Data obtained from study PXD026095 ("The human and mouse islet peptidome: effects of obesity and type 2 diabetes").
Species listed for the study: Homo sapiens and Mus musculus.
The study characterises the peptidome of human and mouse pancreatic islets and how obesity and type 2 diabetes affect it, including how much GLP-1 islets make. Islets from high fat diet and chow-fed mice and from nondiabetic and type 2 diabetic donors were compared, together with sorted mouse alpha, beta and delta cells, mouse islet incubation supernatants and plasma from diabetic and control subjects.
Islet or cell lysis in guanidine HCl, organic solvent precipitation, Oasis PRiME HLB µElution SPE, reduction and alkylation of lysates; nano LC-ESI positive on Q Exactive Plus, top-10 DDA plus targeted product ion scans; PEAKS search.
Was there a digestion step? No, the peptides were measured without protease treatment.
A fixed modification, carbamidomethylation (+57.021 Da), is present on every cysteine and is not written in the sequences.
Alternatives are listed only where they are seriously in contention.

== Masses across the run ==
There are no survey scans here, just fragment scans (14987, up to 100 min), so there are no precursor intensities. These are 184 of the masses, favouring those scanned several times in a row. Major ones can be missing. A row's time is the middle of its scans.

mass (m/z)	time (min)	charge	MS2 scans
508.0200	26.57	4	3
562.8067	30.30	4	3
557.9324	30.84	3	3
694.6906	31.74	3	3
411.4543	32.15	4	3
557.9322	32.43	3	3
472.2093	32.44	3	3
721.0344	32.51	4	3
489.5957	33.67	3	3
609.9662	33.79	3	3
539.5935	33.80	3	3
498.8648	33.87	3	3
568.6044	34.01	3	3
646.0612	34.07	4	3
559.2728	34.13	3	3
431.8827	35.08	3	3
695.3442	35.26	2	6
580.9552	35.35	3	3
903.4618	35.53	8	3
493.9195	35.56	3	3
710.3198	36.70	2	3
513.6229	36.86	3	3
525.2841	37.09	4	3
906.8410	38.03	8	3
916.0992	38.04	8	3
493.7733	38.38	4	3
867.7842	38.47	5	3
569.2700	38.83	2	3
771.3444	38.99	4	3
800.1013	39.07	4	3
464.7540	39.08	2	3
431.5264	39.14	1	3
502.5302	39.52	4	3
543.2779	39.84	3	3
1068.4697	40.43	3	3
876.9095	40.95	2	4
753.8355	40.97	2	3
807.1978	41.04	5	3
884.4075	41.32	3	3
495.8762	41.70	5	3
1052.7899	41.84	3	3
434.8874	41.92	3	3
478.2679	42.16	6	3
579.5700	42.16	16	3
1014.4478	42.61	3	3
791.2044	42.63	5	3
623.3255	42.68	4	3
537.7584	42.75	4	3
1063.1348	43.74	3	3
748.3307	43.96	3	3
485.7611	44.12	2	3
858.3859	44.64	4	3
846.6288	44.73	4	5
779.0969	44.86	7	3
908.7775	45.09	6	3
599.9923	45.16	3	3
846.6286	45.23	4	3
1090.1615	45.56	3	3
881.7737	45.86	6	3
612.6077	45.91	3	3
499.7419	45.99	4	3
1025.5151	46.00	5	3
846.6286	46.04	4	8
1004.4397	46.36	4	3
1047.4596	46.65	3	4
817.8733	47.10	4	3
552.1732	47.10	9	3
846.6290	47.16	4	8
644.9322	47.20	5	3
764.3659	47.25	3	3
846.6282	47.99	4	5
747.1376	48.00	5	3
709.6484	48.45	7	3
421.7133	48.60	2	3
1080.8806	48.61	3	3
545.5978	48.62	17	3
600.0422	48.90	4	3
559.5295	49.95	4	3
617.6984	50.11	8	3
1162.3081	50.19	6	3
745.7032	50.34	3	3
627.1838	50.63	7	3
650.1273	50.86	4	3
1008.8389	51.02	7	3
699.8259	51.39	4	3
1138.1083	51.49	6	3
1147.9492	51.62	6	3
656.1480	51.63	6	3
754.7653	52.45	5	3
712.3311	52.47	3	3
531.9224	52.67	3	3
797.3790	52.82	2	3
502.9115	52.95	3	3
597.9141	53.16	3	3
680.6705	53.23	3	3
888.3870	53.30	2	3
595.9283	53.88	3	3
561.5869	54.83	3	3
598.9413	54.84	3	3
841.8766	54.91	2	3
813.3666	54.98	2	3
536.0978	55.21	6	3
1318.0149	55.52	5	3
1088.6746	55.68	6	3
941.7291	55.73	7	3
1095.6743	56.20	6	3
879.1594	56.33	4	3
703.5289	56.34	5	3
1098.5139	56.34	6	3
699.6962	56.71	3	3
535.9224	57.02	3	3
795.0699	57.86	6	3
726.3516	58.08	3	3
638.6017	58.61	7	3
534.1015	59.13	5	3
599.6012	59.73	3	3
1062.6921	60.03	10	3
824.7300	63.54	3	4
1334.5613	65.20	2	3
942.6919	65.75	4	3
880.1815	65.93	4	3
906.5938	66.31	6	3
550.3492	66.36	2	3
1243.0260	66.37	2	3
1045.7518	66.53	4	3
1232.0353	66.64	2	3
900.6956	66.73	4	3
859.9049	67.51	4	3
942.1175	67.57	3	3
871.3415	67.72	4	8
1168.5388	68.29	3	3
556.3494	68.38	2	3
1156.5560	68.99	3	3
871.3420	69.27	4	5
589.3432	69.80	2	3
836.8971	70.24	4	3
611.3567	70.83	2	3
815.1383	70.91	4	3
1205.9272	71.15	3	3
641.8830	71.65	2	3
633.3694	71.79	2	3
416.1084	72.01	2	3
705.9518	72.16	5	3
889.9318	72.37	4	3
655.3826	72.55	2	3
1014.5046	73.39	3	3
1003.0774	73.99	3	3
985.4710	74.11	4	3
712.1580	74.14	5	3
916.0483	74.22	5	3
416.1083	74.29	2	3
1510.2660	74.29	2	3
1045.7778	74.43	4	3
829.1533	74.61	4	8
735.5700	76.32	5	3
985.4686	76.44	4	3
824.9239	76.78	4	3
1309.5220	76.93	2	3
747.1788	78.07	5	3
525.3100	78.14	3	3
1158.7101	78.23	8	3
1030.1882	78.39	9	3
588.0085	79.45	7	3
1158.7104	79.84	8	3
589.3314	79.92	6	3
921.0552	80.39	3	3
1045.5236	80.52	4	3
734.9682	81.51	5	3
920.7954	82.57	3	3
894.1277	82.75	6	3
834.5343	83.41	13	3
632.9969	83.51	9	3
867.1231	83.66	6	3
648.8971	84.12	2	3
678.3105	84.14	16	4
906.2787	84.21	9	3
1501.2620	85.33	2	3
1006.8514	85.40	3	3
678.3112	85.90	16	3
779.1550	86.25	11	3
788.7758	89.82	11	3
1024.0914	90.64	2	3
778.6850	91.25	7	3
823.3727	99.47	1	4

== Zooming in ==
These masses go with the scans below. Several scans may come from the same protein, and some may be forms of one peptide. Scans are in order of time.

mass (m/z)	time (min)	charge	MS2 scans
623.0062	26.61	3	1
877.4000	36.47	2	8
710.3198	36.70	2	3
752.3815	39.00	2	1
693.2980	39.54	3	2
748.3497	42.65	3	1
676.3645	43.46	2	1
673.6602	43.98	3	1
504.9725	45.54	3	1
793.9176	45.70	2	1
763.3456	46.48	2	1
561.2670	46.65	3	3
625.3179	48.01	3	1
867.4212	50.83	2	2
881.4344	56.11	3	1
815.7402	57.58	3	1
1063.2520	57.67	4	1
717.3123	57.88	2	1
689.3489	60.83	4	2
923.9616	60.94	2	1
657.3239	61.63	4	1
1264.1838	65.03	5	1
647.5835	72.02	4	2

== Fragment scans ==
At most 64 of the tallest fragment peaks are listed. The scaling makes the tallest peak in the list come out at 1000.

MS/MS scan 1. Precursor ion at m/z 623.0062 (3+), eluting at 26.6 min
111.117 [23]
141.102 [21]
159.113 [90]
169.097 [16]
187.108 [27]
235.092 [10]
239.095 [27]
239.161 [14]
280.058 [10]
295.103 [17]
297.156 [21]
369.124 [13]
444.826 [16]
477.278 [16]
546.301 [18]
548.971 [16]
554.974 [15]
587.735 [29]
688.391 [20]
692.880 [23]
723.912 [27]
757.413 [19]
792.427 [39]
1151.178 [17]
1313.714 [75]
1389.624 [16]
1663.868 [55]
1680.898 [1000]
Interpreted peaks: 159.113 a2, 169.097 b2-H2O, 187.108 b2, 235.092 y2, 297.156 internal-PAQ, 692.880 y13++, 792.427 y15++, 1313.714 y12, 1663.868 y16-NH3, 1680.898 y16
First choice: SVPAQAPKRTQAPTKASE
Reliability: 0.90
From: Large ribosomal subunit protein eL29 (RPL29, P47914, Homo sapiens)

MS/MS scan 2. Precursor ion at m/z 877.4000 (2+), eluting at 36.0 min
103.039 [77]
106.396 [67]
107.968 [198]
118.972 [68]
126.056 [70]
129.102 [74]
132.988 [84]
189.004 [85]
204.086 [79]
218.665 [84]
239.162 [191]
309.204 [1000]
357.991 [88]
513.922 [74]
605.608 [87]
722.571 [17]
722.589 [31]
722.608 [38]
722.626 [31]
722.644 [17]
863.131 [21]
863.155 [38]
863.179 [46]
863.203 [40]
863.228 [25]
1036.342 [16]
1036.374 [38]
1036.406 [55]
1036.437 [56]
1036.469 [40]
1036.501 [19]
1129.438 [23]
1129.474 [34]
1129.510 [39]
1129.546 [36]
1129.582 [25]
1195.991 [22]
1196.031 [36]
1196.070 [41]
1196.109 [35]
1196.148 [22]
Interpreted peaks: no assignments
First choice: not identified

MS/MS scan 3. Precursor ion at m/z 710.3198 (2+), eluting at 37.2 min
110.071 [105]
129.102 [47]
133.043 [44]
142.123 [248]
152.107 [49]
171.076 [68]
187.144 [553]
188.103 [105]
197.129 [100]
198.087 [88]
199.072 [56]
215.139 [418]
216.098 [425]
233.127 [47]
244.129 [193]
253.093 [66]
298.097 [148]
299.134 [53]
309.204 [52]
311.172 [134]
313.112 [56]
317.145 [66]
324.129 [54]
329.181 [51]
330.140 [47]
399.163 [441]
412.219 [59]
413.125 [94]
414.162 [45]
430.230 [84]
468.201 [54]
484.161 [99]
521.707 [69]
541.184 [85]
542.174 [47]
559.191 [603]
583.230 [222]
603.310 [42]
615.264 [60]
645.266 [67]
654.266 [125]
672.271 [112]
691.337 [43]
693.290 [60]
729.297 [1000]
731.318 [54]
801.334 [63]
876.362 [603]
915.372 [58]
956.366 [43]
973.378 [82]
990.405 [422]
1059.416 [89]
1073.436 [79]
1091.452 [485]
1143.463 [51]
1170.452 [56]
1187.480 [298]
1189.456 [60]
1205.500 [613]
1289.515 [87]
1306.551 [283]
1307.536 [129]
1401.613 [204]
Interpreted peaks: 110.071 imm. H, 133.043 imm. C(cam), 187.144 a2, 188.103 internal-TN-CO, 197.129 b2-H2O, 198.087 internal-TN-H2O, 215.139 b2, 216.098 internal-TN, 253.093 internal-HD, 298.097 internal-CH, 299.134 internal-TNT-H2O, 311.172 b3-H2O, 317.145 internal-TNT, 324.129 internal-HDA, 329.181 b3, 330.140 internal-NTN, 399.163 y4, 412.219 b4-H2O, 413.125 internal-CHD, 430.230 b4, 468.201 internal-GICH, 484.161 internal-CHDA, 541.184 y5-H2O, 559.191 y5, 645.266 y12-NH3++, 654.266 y6-H2O, 672.271 y6, 691.337 b6, 729.297 y7, 876.362 y8, 973.378 y9-NH3, 990.405 y9, 1073.436 y10-H2O, 1091.452 y10, 1187.480 y11-H2O, 1205.500 y11, 1289.515 y12-NH3, 1306.551 y12
First choice: ITNTNFGICHDAG
Reliability: 0.99
From: Colipase (CLPS, P04118, Homo sapiens)

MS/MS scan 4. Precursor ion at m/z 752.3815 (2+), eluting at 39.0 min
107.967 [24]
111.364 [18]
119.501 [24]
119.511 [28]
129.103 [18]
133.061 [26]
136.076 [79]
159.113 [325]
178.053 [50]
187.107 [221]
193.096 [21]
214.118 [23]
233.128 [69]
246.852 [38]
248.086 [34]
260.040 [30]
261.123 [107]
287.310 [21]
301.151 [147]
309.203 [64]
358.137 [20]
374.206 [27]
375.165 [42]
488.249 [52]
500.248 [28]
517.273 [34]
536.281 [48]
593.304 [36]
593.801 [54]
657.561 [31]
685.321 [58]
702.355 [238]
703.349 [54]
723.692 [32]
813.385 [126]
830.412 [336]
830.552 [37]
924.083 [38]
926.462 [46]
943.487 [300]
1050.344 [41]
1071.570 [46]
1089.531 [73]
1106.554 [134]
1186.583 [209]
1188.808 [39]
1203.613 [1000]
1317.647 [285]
Interpreted peaks: 133.061 y1, 136.076 imm. Y, 159.113 a2, 187.107 b2, 214.118 internal-VN, 233.128 internal-PY-CO, 248.086 y2, 261.123 internal-PY, 301.151 b3, 374.206 internal-PYL, 375.165 internal-NPY, 488.249 internal-NPYL, 500.248 y4-NH3, 517.273 y4, 593.304 y10-H2O++, 593.801 y10-NH3++, 685.321 y6-NH3, 702.355 y6, 813.385 y7-NH3, 830.412 y7, 926.462 y8-NH3, 943.487 y8, 1089.531 y9-NH3, 1106.554 y9, 1186.583 y10-NH3, 1203.613 y10, 1317.647 y11
First choice: SVNPYLQGQRLDN
Reliability: 0.99
From: Neuroendocrine protein 7B2 (SCG5, P05408, Homo sapiens)

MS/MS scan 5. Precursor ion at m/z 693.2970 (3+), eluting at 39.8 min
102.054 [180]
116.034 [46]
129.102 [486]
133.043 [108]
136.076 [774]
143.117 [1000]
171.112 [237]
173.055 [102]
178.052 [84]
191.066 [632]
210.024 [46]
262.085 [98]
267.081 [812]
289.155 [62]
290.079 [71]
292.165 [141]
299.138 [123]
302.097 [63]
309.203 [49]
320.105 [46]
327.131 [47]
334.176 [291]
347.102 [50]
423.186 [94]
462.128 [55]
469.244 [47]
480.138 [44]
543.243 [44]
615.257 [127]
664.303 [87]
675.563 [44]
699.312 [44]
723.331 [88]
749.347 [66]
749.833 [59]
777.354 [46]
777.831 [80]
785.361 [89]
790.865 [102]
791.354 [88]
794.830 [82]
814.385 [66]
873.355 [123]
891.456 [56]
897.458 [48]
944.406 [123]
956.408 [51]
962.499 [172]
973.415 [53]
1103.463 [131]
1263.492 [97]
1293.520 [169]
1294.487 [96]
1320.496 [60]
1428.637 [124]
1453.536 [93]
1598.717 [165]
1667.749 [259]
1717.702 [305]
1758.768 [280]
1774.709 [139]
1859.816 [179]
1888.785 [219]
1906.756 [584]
Interpreted peaks: 102.054 imm. E, 116.034 y1-H2O, 133.043 imm. C(cam), 136.076 imm. Y, 143.117 a2, 171.112 b2, 173.055 y2-H2O, 191.066 y2, 262.085 internal-TC, 290.079 internal-CE, 292.165 internal-YK, 299.138 internal-YY-CO, 302.097 y3-H2O, 320.105 y3, 327.131 internal-YY, 334.176 b3, 347.102 internal-CEG, 462.128 y4-H2O, 480.138 y4, 615.257 internal-YYKC, 664.303 b10++, 749.347 b12++, 785.361 b6, 790.865 b13-H2O++, 791.354 b13-NH3++, 944.406 b15++, 1293.520 y11, 1453.536 y12, 1598.717 b13, 1758.768 b14
First choice: GIYYKCPCERGLTCEGD
Reliability: 0.99
From: Colipase (CLPS, P04118, Homo sapiens)

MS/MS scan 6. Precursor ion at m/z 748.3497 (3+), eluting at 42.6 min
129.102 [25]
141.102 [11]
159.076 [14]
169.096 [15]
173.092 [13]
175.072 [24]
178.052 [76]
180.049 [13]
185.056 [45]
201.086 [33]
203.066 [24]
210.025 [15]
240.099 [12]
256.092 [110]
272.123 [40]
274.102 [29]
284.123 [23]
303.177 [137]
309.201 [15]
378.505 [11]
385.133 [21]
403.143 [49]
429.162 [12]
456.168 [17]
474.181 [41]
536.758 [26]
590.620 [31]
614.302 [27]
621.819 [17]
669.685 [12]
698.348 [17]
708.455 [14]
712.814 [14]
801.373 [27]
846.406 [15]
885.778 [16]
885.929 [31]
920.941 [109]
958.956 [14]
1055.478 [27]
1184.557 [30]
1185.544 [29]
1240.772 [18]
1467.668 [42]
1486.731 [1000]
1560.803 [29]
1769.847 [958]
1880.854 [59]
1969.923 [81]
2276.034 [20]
Interpreted peaks: 141.102 internal-AP-CO, 159.076 internal-SA, 169.096 internal-AP, 173.092 internal-AE-CO, 175.072 a2, 185.056 b2-H2O, 201.086 internal-AE, 203.066 b2, 256.092 b3-H2O, 272.123 internal-AEA, 274.102 b3, 284.123 internal-PAD, 303.177 y3, 385.133 b4-H2O, 403.143 b4, 456.168 b5-H2O, 474.181 b5, 536.758 y10++, 801.373 y15++, 846.406 y8, 920.941 y18++, 1055.478 y10-NH3, 1486.731 y14, 1769.847 y17, 1969.923 y19
First choice: DSAEAPADPFAVPEGRSQDARG
Reliability: 0.90
From: Type-1 angiotensin II receptor-associated protein (AGTRAP, Q6RW13, Homo sapiens)

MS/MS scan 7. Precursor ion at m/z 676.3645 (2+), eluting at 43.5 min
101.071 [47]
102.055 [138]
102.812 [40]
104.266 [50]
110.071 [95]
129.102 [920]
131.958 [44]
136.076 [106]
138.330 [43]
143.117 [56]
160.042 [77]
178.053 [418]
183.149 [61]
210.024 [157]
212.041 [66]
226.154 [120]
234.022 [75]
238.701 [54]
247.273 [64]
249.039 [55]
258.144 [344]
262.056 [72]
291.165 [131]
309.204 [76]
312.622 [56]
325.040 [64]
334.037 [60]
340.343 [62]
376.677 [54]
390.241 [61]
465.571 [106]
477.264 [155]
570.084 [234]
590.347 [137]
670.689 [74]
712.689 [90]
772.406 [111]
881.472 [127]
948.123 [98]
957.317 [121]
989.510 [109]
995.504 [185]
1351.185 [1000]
Interpreted peaks: 101.071 imm. Q, 136.076 imm. Y, 258.144 b3, 291.165 y3, 390.241 y4, 477.264 y5, 590.347 y6, 881.472 y8, 995.504 y9
First choice: SGLVNYQISVKGS
Reliability: 0.99
From: Beta-glucuronidase (GUSB, P08236, Homo sapiens)

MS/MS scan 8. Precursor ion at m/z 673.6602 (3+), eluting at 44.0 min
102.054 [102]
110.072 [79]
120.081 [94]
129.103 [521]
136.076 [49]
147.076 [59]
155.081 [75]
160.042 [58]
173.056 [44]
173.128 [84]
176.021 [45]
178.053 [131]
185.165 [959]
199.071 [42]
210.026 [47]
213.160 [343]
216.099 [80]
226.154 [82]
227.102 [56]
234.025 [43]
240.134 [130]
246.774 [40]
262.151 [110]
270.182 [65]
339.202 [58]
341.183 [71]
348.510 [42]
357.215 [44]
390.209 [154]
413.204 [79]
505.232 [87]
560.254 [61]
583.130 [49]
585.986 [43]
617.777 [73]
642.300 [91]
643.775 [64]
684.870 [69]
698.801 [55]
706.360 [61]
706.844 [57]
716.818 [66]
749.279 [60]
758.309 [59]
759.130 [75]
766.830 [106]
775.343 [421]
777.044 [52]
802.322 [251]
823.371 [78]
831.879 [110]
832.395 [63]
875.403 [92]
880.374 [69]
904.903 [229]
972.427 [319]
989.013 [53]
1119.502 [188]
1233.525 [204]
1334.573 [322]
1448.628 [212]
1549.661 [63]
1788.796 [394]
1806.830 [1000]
Interpreted peaks: 110.072 imm. H, 120.081 imm. F, 185.165 a2, 213.160 b2, 216.099 internal-TN, 262.151 y2, 270.182 b3, 339.202 b4-H2O, 357.215 b4, 390.209 y4, 505.232 y5, 560.254 y10++, 642.300 y6, 766.830 y14-NH3++, 775.343 y14++, 802.322 y7, 823.371 y15-NH3++, 831.879 y15++, 875.403 y16++, 972.427 y9, 1119.502 y10, 1233.525 y11, 1334.573 y12, 1448.628 y13, 1549.661 y14, 1788.796 y17-H2O, 1806.830 y17
First choice: IVGSITNTNFGICHDAGRS
Reliability: 0.99
From: Colipase (CLPS, P04118, Homo sapiens)

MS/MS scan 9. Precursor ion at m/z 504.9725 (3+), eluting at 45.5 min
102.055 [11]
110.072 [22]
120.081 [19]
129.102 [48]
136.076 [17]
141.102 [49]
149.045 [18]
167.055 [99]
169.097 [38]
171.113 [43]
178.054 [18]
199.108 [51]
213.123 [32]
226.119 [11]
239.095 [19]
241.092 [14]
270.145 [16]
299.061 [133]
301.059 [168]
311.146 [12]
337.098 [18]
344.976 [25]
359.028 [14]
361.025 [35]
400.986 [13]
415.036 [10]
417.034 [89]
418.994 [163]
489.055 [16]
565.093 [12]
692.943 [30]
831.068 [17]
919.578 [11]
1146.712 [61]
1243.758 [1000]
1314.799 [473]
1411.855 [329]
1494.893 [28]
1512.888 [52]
Interpreted peaks: 141.102 internal-PA-CO, 169.097 internal-PA, 171.113 a2, 199.108 b2, 213.123 y2, 226.119 internal-PQ, 270.145 b3, 919.578 y8, 1146.712 y10, 1243.758 y11, 1314.799 y12, 1411.855 y13
First choice: TPAPQVPARRLLPP
Reliability: 0.90
From: ProSAAS (PCSK1N, Q9UHG2, Homo sapiens)

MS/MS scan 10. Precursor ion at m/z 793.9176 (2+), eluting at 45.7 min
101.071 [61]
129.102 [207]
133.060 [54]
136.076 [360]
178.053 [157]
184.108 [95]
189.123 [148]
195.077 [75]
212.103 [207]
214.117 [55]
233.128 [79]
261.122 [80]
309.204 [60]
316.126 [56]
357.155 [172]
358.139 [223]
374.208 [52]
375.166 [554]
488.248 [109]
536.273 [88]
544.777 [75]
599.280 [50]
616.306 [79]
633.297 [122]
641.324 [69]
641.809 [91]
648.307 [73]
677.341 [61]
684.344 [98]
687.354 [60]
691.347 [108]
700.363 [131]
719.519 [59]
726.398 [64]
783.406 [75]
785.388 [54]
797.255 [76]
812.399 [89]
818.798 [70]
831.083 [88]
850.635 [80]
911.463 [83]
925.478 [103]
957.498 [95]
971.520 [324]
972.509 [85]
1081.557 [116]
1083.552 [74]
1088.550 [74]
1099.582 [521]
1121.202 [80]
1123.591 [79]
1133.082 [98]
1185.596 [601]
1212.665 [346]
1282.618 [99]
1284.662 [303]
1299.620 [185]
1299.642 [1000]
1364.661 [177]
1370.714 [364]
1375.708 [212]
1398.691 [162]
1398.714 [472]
Interpreted peaks: 101.071 imm. Q, 136.076 imm. Y, 184.108 a2, 189.123 y2, 195.077 b2-NH3, 212.103 b2, 214.117 internal-NV, 233.128 internal-PY-CO, 261.122 internal-PY, 357.155 b3-H2O, 358.139 b3-NH3, 374.208 internal-PYL, 375.166 b3, 488.248 b4, 599.280 b5-NH3, 616.306 b5, 641.324 b11-H2O++, 641.809 b11-NH3++, 691.347 b12-NH3++, 957.498 b8, 971.520 y9, 1081.557 y10-H2O, 1099.582 y10, 1185.596 b10, 1212.665 y11, 1282.618 b11-NH3, 1299.642 b11, 1370.714 a12, 1398.714 b12
First choice: NPYLQGQRLDNVVA
Reliability: 0.99
From: Neuroendocrine protein 7B2 (SCG5, P05408, Homo sapiens)

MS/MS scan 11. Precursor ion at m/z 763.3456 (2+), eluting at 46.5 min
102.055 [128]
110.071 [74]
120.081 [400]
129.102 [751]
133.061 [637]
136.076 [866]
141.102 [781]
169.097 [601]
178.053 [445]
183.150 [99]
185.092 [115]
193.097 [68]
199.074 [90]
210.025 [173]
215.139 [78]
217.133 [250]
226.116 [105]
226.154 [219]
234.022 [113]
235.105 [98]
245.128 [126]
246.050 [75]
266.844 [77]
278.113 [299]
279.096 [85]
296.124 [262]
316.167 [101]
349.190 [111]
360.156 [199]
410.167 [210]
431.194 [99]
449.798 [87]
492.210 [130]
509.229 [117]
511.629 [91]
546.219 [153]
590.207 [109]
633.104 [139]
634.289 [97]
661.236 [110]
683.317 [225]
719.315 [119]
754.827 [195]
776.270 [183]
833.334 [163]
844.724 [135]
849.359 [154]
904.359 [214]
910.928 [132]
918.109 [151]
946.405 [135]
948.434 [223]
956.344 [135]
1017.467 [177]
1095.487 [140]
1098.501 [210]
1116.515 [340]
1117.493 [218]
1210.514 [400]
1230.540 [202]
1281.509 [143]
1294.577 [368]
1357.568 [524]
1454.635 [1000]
Interpreted peaks: 120.081 imm. F, 133.061 y1, 136.076 imm. Y, 141.102 a2, 169.097 b2, 217.133 internal-PF-CO, 245.128 internal-PF, 278.113 y2-H2O, 279.096 y2-NH3, 296.124 y2, 316.167 b3, 360.156 internal-PFD, 410.167 y4, 431.194 b4, 492.210 y5-NH3, 509.229 y5, 546.219 b5, 590.207 internal-PFDDD, 661.236 b6, 719.315 y13-NH3++, 754.827 p-NH3++, 776.270 b7, 904.359 b8, 1017.467 b9, 1095.487 y10, 1098.501 b10-H2O, 1116.515 b10, 1210.514 y11, 1230.540 b12, 1357.568 y12, 1454.635 y13
First choice: APFDDDDKIVGGYN
Reliability: 0.99
From: Serine protease 1 (PRSS1, P07477, Homo sapiens)

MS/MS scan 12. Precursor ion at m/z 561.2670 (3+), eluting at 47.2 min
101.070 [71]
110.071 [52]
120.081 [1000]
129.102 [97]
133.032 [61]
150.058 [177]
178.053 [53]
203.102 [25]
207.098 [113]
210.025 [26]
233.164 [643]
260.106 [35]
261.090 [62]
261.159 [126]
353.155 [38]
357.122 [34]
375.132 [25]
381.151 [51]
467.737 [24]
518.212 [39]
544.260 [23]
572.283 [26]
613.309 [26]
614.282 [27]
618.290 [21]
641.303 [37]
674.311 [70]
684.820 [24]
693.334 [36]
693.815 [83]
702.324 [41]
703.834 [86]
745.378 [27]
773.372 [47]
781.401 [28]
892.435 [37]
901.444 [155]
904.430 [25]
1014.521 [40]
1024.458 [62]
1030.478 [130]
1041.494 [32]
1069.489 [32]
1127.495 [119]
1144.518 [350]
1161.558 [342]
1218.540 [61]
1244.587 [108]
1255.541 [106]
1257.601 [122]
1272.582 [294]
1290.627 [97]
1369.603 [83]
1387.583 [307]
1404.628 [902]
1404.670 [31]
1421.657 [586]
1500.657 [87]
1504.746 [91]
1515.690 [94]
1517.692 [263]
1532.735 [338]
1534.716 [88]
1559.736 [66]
Interpreted peaks: 101.070 imm. Q, 110.071 imm. H, 120.081 imm. F, 150.058 y1, 233.164 a2, 260.106 y2-H2O, 261.090 y2-NH3, 261.159 b2, 375.132 y3-NH3, 381.151 internal-GEGH, 467.737 b8++, 572.283 b10-H2O++, 613.309 a6, 618.290 y10++, 641.303 b6, 702.324 y12-H2O++, 904.430 y7, 1024.458 y8-NH3, 1041.494 y8, 1218.540 y10-NH3, 1290.627 b11, 1404.628 y12-NH3, 1404.670 b12, 1504.746 a13, 1515.690 b13-NH3, 1517.692 y13-NH3, 1532.735 b13, 1534.716 y13
First choice: FLGEGHHRVQENQM
Reliability: 0.99
From: Secretogranin-1 (CHGB, P05060, Homo sapiens)

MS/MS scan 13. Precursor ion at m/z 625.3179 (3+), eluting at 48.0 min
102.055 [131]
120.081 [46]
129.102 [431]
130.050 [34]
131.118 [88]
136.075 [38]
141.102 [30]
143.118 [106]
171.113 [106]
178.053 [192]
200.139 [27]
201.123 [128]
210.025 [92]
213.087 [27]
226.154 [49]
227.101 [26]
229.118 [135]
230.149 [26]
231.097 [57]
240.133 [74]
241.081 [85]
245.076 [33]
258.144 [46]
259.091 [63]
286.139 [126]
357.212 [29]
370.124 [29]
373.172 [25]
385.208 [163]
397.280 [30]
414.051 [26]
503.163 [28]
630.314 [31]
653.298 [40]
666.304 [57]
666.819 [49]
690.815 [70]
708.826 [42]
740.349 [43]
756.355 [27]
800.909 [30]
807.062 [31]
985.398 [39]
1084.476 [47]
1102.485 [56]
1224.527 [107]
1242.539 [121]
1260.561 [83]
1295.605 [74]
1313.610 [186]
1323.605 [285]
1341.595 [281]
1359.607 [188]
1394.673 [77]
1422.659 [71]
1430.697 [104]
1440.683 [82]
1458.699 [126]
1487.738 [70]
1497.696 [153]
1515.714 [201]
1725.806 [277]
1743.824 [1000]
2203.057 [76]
Interpreted peaks: 102.055 a1, 131.118 y1, 143.118 internal-GI-CO, 171.113 internal-GI, 201.123 internal-TV, 229.118 internal-ID, 230.149 internal-KE-CO, 231.097 a2, 240.133 internal-KE-H2O, 241.081 b2-H2O, 245.076 internal-ED, 258.144 internal-KE, 259.091 b2, 286.139 internal-GID, 357.212 internal-VGTV, 370.124 b3-H2O, 373.172 internal-EDK, 385.208 internal-VGID, 503.163 b4, 985.398 b8-H2O, 1084.476 b9-H2O, 1102.485 b9, 1242.539 b11-H2O, 1260.561 b11, 1341.595 b12-H2O, 1359.607 b12, 1430.697 a13, 1440.683 b13-H2O, 1458.699 b13, 1497.696 b14-H2O, 1515.714 b14, 1725.806 b16-H2O, 1743.824 b16
First choice: EEEDKKEDVGTVVGIDL-[Amidated]
Reliability: 0.99
From: Endoplasmic reticulum chaperone BiP (Hspa5, P20029, Mus musculus)

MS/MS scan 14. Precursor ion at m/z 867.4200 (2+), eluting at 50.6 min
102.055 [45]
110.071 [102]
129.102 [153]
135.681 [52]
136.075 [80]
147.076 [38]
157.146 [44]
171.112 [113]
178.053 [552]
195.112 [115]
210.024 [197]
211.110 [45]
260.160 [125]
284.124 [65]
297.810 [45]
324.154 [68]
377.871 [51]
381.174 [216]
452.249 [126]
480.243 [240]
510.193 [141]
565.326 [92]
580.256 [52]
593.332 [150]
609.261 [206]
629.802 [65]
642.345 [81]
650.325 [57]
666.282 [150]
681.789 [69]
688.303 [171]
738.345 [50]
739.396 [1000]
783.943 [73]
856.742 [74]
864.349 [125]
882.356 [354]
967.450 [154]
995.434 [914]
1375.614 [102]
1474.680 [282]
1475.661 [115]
Interpreted peaks: 102.055 imm. E, 110.071 imm. H, 147.076 y2, 171.112 internal-LG, 195.112 internal-PP, 260.160 y3, 284.124 internal-PEG, 324.154 internal-PPE, 381.174 internal-PPEG, 480.243 internal-PPEGV, 510.193 b5, 609.261 b6, 642.345 y7, 666.282 b7, 688.303 b14++, 739.396 y8, 864.349 b9-H2O, 882.356 b9, 967.450 a10, 995.434 b10, 1375.614 b14, 1474.680 b15
First choice: AADHDVGSELPPEGVLGA
Reliability: 0.99
From: ProSAAS (PCSK1N, Q9UHG2, Homo sapiens)

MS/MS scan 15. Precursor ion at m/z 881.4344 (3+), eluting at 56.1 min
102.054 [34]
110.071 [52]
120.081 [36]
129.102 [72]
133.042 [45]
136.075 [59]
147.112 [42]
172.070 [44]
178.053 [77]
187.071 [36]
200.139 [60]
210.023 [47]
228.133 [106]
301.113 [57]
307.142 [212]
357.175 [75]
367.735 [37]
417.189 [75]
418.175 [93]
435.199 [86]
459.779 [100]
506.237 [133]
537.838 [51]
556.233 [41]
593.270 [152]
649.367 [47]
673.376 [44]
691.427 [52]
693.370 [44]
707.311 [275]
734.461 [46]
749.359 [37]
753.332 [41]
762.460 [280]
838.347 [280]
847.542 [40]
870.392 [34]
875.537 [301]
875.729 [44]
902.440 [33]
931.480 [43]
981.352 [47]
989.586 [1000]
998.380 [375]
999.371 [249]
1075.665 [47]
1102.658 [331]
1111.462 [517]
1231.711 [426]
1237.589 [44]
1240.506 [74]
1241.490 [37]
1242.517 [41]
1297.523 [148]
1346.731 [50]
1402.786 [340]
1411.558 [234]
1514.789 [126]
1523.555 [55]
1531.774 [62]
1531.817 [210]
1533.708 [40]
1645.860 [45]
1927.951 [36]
Interpreted peaks: 102.054 imm. E, 129.102 y1-H2O, 133.042 imm. C(cam), 147.112 y1, 172.070 internal-NG, 187.071 internal-GE, 200.139 internal-IN-CO, 228.133 internal-IN, 301.113 internal-ENG, 307.142 y2, 357.175 internal-NLE, 417.189 y3-H2O, 418.175 y3-NH3, 435.199 y3, 506.237 y4, 556.233 y9++, 593.270 y5, 649.367 b7, 673.376 b13++, 693.370 b14-NH3++, 707.311 y6, 734.461 a8, 762.460 b8, 838.347 y7, 847.542 a9, 875.537 b9, 981.352 y8-NH3, 989.586 b10, 998.380 y8, 1102.658 b11, 1111.462 y9, 1231.711 b12, 1237.589 y22++, 1240.506 y10, 1297.523 y11, 1402.786 b14, 1411.558 y12, 1514.789 b15-NH3, 1531.817 b15
First choice: APGPRGIIINLENGELCMNSAQCK
Reliability: 0.99
From: Colipase (CLPS, P04118, Homo sapiens)

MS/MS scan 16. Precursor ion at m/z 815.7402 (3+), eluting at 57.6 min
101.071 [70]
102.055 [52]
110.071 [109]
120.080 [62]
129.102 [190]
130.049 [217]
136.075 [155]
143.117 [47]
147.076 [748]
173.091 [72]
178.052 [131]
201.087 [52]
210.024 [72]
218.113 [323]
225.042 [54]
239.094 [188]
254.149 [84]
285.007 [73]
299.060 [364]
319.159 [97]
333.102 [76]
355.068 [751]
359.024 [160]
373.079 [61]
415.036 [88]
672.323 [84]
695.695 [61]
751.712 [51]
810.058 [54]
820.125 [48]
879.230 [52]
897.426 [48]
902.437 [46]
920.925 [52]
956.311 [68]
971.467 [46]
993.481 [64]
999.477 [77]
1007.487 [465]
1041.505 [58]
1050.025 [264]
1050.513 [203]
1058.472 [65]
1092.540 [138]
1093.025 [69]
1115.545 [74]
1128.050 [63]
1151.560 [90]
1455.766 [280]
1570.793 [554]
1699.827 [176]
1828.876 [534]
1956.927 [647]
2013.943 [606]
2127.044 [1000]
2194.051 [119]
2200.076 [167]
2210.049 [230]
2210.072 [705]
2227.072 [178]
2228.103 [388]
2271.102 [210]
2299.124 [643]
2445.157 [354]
Interpreted peaks: 101.071 imm. Q, 102.055 imm. E, 130.049 y1-NH3, 147.076 y1, 173.091 internal-TA, 201.087 y2-NH3, 218.113 y2, 319.159 y3, 810.058 p-NH3+++, 1007.487 b17++, 1128.050 y20-NH3++, 1455.766 b12, 1570.793 b13, 1699.827 b14, 1828.876 b15, 1956.927 b16, 2013.943 b17, 2127.044 b18, 2210.072 b19-H2O, 2228.103 b19, 2299.124 b20
First choice: [Acetyl]-MEKLRRVLSGQDDEEQGLTAQ
Reliability: 0.90
From: Vesicle transport protein SFT2A (Sft2d1, Q5SSN7, Mus musculus)

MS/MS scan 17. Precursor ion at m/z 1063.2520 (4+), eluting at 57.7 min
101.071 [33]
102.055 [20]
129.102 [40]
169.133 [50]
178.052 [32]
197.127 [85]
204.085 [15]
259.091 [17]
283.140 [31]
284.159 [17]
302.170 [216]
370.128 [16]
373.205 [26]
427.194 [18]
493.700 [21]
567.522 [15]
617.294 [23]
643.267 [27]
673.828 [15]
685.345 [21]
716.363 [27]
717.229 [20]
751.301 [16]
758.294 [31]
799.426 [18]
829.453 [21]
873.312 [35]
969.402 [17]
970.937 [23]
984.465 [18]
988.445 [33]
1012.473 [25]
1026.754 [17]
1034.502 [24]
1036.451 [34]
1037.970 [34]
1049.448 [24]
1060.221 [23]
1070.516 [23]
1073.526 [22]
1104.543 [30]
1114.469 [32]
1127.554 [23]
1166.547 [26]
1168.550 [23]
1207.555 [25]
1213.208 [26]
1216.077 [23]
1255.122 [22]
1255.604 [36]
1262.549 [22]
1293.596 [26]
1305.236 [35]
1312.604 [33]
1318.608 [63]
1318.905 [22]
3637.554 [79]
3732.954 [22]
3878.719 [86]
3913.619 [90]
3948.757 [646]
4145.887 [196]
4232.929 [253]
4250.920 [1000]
Interpreted peaks: no assignments
First choice: no reliable match

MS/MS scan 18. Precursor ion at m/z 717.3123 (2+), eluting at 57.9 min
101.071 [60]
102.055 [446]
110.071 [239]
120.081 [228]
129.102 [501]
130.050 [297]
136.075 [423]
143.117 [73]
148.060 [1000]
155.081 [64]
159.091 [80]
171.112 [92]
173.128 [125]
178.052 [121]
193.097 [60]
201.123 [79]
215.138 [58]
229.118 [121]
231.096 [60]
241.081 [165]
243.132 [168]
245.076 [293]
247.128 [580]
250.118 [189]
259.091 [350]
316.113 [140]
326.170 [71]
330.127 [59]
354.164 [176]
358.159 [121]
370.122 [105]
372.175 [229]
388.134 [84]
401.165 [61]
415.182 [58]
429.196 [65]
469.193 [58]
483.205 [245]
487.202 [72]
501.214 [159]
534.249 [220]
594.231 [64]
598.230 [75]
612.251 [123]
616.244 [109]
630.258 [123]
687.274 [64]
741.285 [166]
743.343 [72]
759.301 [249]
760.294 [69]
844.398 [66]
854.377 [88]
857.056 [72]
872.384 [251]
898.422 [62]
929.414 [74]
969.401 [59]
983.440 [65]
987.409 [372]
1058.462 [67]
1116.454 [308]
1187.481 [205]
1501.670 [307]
Interpreted peaks: 102.055 a1, 130.050 y1-H2O, 143.117 internal-AV-CO, 148.060 y1, 171.112 internal-AV, 215.138 internal-EL-CO, 229.118 y2-H2O, 231.096 a2, 241.081 b2-H2O, 243.132 internal-EL, 245.076 internal-DE, 247.128 y2, 259.091 b2, 316.113 internal-DEA, 354.164 b3-H2O, 358.159 internal-ELD, 370.122 internal-EEE-H2O, 372.175 b3, 388.134 internal-EEE, 415.182 internal-DEAV, 429.196 y4-H2O, 483.205 b4-H2O, 487.202 internal-EELD, 501.214 b4, 612.251 b5-H2O, 630.258 b5, 741.285 b6-H2O, 759.301 b6, 854.377 b7-H2O, 872.384 b7, 969.401 b8-H2O, 987.409 b8, 1116.454 b9, 1187.481 b10
First choice: EELEEELDEAVE
Reliability: 0.99
From: Neuroendocrine convertase 2 (PCSK2, P16519, Homo sapiens)

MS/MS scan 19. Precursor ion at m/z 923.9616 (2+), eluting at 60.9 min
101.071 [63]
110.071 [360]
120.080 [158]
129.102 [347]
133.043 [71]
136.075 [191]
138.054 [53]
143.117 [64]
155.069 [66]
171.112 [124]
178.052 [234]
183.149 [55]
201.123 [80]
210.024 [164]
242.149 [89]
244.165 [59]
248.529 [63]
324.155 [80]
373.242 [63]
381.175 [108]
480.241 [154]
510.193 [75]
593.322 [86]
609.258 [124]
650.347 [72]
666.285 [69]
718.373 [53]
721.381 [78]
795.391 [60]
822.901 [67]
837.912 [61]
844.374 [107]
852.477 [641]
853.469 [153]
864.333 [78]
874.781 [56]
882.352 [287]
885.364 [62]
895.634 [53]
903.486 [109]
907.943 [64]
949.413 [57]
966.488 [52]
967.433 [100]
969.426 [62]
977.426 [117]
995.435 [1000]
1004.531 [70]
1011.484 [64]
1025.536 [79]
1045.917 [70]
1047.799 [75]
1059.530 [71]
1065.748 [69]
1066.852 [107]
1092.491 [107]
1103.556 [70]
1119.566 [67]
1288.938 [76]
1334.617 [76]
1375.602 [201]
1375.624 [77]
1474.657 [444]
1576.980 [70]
Against scan 14, this peptide measures about 113.08 Da heavier. Shared peaks include scan 14's b5, b6, b7, b9, b10, b14 and b15. Moved by the same mass: that scan's y3 to 373.242 (y4 here), y8 to 852.477 (y9 here).
Interpreted peaks: 110.071 imm. H, 143.117 internal-LG-CO, 171.112 internal-LG, 242.149 y3-H2O, 324.155 internal-PPE, 373.242 y4, 381.175 internal-PPEG, 480.241 internal-PPEGV, 510.193 b5, 593.322 internal-PPEGVL, 609.258 b6, 666.285 b7, 852.477 y9, 882.352 b9, 977.426 b10-H2O, 995.435 b10, 1092.491 b11, 1375.602 b14, 1474.657 b15
First choice: AADHDVGSELPPEGVLGAL
Reliability: 0.99
From: ProSAAS (PCSK1N, Q9UHG2, Homo sapiens)

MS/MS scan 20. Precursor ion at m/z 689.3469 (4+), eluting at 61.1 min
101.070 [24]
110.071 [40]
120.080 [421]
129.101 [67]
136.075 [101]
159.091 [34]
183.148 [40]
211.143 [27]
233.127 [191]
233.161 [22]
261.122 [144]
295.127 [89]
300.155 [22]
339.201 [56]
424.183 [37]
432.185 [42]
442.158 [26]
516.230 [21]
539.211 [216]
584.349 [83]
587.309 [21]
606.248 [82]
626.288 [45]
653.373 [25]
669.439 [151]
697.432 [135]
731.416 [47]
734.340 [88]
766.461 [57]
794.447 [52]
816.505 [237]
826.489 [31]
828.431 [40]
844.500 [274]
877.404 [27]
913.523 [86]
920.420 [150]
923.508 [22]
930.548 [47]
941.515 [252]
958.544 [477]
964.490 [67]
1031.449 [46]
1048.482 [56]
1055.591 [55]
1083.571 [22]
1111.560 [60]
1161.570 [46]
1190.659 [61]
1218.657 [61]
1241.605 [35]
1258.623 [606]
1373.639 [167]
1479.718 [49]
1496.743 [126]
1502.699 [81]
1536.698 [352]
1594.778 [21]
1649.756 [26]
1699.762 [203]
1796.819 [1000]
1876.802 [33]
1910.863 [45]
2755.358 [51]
Interpreted peaks: 101.070 imm. Q, 110.071 imm. H, 120.080 imm. F, 136.075 imm. Y, 159.091 imm. W, 183.148 internal-PL-CO, 211.143 internal-PL, 233.127 internal-PY-CO, 261.122 internal-PY, 295.127 y2, 300.155 internal-LGE, 339.201 internal-PLQ, 424.183 internal-PYY, 432.185 y3, 442.158 internal-YYD, 516.230 y8-NH3++, 539.211 internal-PYYD, 584.349 b5, 606.248 y5, 653.373 internal-PLQWK, 669.439 a6, 697.432 b6, 734.340 y6, 816.505 a7, 826.489 b7-H2O, 844.500 b7, 920.420 y7, 930.548 a8, 941.515 b8-NH3, 958.544 b8, 1031.449 y8-NH3, 1048.482 y8, 1055.591 b9, 1161.570 y9, 1190.659 a10, 1218.657 b10, 1258.623 y10, 1373.639 y11, 1479.718 b12-NH3, 1496.743 b12, 1536.698 y12, 1699.762 y13, 1796.819 y14, 1910.863 y15
First choice: KRLGELFNPYYDPLQWKSSHFE
Reliability: 0.99
From: Secretogranin-1 (CHGB, P05060, Homo sapiens)

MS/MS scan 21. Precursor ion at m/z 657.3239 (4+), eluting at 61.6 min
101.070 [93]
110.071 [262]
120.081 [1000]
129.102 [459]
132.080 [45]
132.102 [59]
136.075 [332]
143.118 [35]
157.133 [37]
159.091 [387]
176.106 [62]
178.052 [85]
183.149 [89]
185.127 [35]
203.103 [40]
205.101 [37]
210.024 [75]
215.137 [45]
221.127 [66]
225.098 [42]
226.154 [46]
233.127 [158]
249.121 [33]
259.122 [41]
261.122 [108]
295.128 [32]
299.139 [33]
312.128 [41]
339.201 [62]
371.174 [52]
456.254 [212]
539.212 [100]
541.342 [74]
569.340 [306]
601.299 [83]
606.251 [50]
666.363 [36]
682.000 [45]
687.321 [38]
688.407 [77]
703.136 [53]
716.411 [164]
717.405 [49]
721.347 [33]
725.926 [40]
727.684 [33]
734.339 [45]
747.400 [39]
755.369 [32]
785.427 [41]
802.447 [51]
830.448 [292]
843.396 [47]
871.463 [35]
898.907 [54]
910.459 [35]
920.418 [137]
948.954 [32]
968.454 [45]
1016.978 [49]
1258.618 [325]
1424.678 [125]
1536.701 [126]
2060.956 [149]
Relative to scan 20, the neutral mass is about 128.09 Da lighter. The peaks in common include scan 20's y2, y5, y6, y7, y10 and y12. Moved by the same mass: scan 20's b5 to 456.254 (b4 here), b6 to 569.340 (b5 here), b7 to 716.411 (b6 here), b8 to 830.448 (b7 here).
Interpreted peaks: 101.070 imm. Q, 110.071 imm. H, 120.081 imm. F, 136.075 imm. Y, 159.091 imm. W, 225.098 internal-SH, 233.127 internal-PY-CO, 261.122 internal-PY, 295.128 y2, 312.128 internal-SSH, 339.201 internal-PLQ, 456.254 b4, 539.212 internal-PYYD, 541.342 a5, 569.340 b5, 606.251 y5, 687.321 y11++, 688.407 a6, 716.411 b6, 734.339 y6, 830.448 b7, 898.907 y14++, 910.459 b8-NH3, 920.418 y7, 1258.618 y10, 1536.701 y12
First choice: RLGELFNPYYDPLQWKSSHFE
Reliability: 0.99
From: Secretogranin-1 (CHGB, P05060, Homo sapiens)

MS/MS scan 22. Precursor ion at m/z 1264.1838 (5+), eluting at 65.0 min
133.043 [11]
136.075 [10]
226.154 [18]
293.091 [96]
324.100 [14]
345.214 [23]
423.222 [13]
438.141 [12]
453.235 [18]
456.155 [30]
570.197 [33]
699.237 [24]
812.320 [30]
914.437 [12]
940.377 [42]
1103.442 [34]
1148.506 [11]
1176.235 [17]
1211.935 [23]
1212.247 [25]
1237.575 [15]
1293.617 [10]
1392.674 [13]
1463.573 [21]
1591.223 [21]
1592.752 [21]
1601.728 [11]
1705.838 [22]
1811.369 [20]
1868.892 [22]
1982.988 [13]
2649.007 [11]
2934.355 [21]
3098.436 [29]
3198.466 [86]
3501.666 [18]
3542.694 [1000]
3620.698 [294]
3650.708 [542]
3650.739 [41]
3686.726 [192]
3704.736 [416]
Interpreted peaks: no assignments
First choice: unidentified

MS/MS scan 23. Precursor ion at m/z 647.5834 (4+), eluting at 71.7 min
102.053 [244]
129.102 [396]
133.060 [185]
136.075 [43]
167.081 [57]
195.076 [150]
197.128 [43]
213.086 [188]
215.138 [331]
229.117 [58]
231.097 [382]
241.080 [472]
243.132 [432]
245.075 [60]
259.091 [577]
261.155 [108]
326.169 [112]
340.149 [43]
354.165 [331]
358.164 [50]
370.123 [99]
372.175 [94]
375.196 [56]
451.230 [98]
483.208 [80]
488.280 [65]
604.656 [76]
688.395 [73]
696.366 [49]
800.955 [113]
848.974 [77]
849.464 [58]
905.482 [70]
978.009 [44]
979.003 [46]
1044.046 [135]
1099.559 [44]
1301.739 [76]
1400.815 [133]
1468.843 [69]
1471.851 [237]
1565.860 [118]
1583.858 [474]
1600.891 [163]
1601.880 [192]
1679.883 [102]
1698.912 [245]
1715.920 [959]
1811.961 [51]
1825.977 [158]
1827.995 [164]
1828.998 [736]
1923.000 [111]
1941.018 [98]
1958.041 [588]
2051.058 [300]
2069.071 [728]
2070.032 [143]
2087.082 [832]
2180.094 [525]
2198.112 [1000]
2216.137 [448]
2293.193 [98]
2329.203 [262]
Compared with scan 18, the neutral mass is about 1153.69 Da heavier. Shared peaks include that scan's b2 and b3. Shifted by that mass: scan 18's y1 to 1301.739 (y11 here), y2 to 1400.815 (y12 here).
Interpreted peaks: 102.053 a1, 133.060 y1, 215.138 internal-EL-CO, 229.117 internal-LD, 231.097 a2, 241.080 b2-H2O, 243.132 internal-EL, 245.075 internal-DE, 259.091 b2, 261.155 y2, 354.165 b3-H2O, 372.175 b3, 375.196 y3, 483.208 b4-H2O, 488.280 y4, 688.395 y6, 696.366 y18+++, 800.955 y14++, 849.464 y15-H2O++, 1044.046 y18++, 1099.559 y19-H2O++, 1301.739 y11, 1400.815 y12, 1471.851 y13, 1583.858 y14-NH3, 1600.891 y14, 1715.920 y15, 1811.961 y16-NH3, 1828.998 y16, 1941.018 y17-NH3, 1958.041 y17, 2069.071 y18-H2O, 2087.082 y18, 2198.112 y19-H2O, 2216.137 y19, 2329.203 y20
First choice: EELEEELDEAVERSLKSILNKN
Reliability: 0.99
From: Neuroendocrine convertase 2 (PCSK2, P16519, Homo sapiens)

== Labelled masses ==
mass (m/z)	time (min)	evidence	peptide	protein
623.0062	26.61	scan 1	SVPAQAPKRTQAPTKASE	RPL29
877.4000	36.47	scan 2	unassigned	-
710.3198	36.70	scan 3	ITNTNFGICHDAG	CLPS
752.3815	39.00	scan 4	SVNPYLQGQRLDN	SCG5
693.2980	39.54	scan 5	GIYYKCPCERGLTCEGD	CLPS
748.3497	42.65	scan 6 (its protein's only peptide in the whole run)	DSAEAPADPFAVPEGRSQDARG	AGTRAP (rests on one peptide)
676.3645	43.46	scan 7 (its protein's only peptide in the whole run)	SGLVNYQISVKGS	GUSB (rests on one peptide)
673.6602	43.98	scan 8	IVGSITNTNFGICHDAGRS	CLPS
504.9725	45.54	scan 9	TPAPQVPARRLLPP	PCSK1N
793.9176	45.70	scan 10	NPYLQGQRLDNVVA	SCG5
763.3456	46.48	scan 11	APFDDDDKIVGGYN	PRSS1
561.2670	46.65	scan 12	FLGEGHHRVQENQM	CHGB
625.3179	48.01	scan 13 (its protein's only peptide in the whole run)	EEEDKKEDVGTVVGIDL-[Amidated]	Hspa5 (rests on one peptide)
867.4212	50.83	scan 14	AADHDVGSELPPEGVLGA	PCSK1N
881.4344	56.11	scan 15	APGPRGIIINLENGELCMNSAQCK	CLPS
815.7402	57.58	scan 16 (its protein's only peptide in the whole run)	[Acetyl]-MEKLRRVLSGQDDEEQGLTAQ	Sft2d1 (rests on one peptide)
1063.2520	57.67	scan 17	unassigned	-
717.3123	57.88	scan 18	EELEEELDEAVE	PCSK2
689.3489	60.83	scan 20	KRLGELFNPYYDPLQWKSSHFE	CHGB
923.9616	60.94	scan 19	AADHDVGSELPPEGVLGAL	PCSK1N
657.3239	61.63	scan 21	RLGELFNPYYDPLQWKSSHFE	CHGB
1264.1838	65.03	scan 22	unassigned	-
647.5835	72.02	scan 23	EELEEELDEAVERSLKSILNKN	PCSK2

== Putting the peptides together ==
- Scans 3, 5, 8 and 15: 4 peptides of Colipase (CLPS, P04118, Homo sapiens). These scans cover residues 18-41, 73-89 and 92-110 of its 112 residues.
- Scans 4 and 10: 2 peptides of Neuroendocrine protein 7B2 (SCG5, P05408, Homo sapiens). These scans cover residues 182-197 of its 212 residues.
- Scans 9, 14 and 19: 3 peptides of ProSAAS (PCSK1N, Q9UHG2, Homo sapiens). These scans cover residues 221-239 and 247-260 of its 260 residues.
- Scans 12, 20 and 21: 3 peptides of Secretogranin-1 (CHGB, P05060, Homo sapiens). These scans cover residues 440-453 and 516-537 of its 677 residues.
- Scans 18 and 23: 2 peptides of Neuroendocrine convertase 2 (PCSK2, P16519, Homo sapiens). These scans cover residues 617-638 of its 638 residues.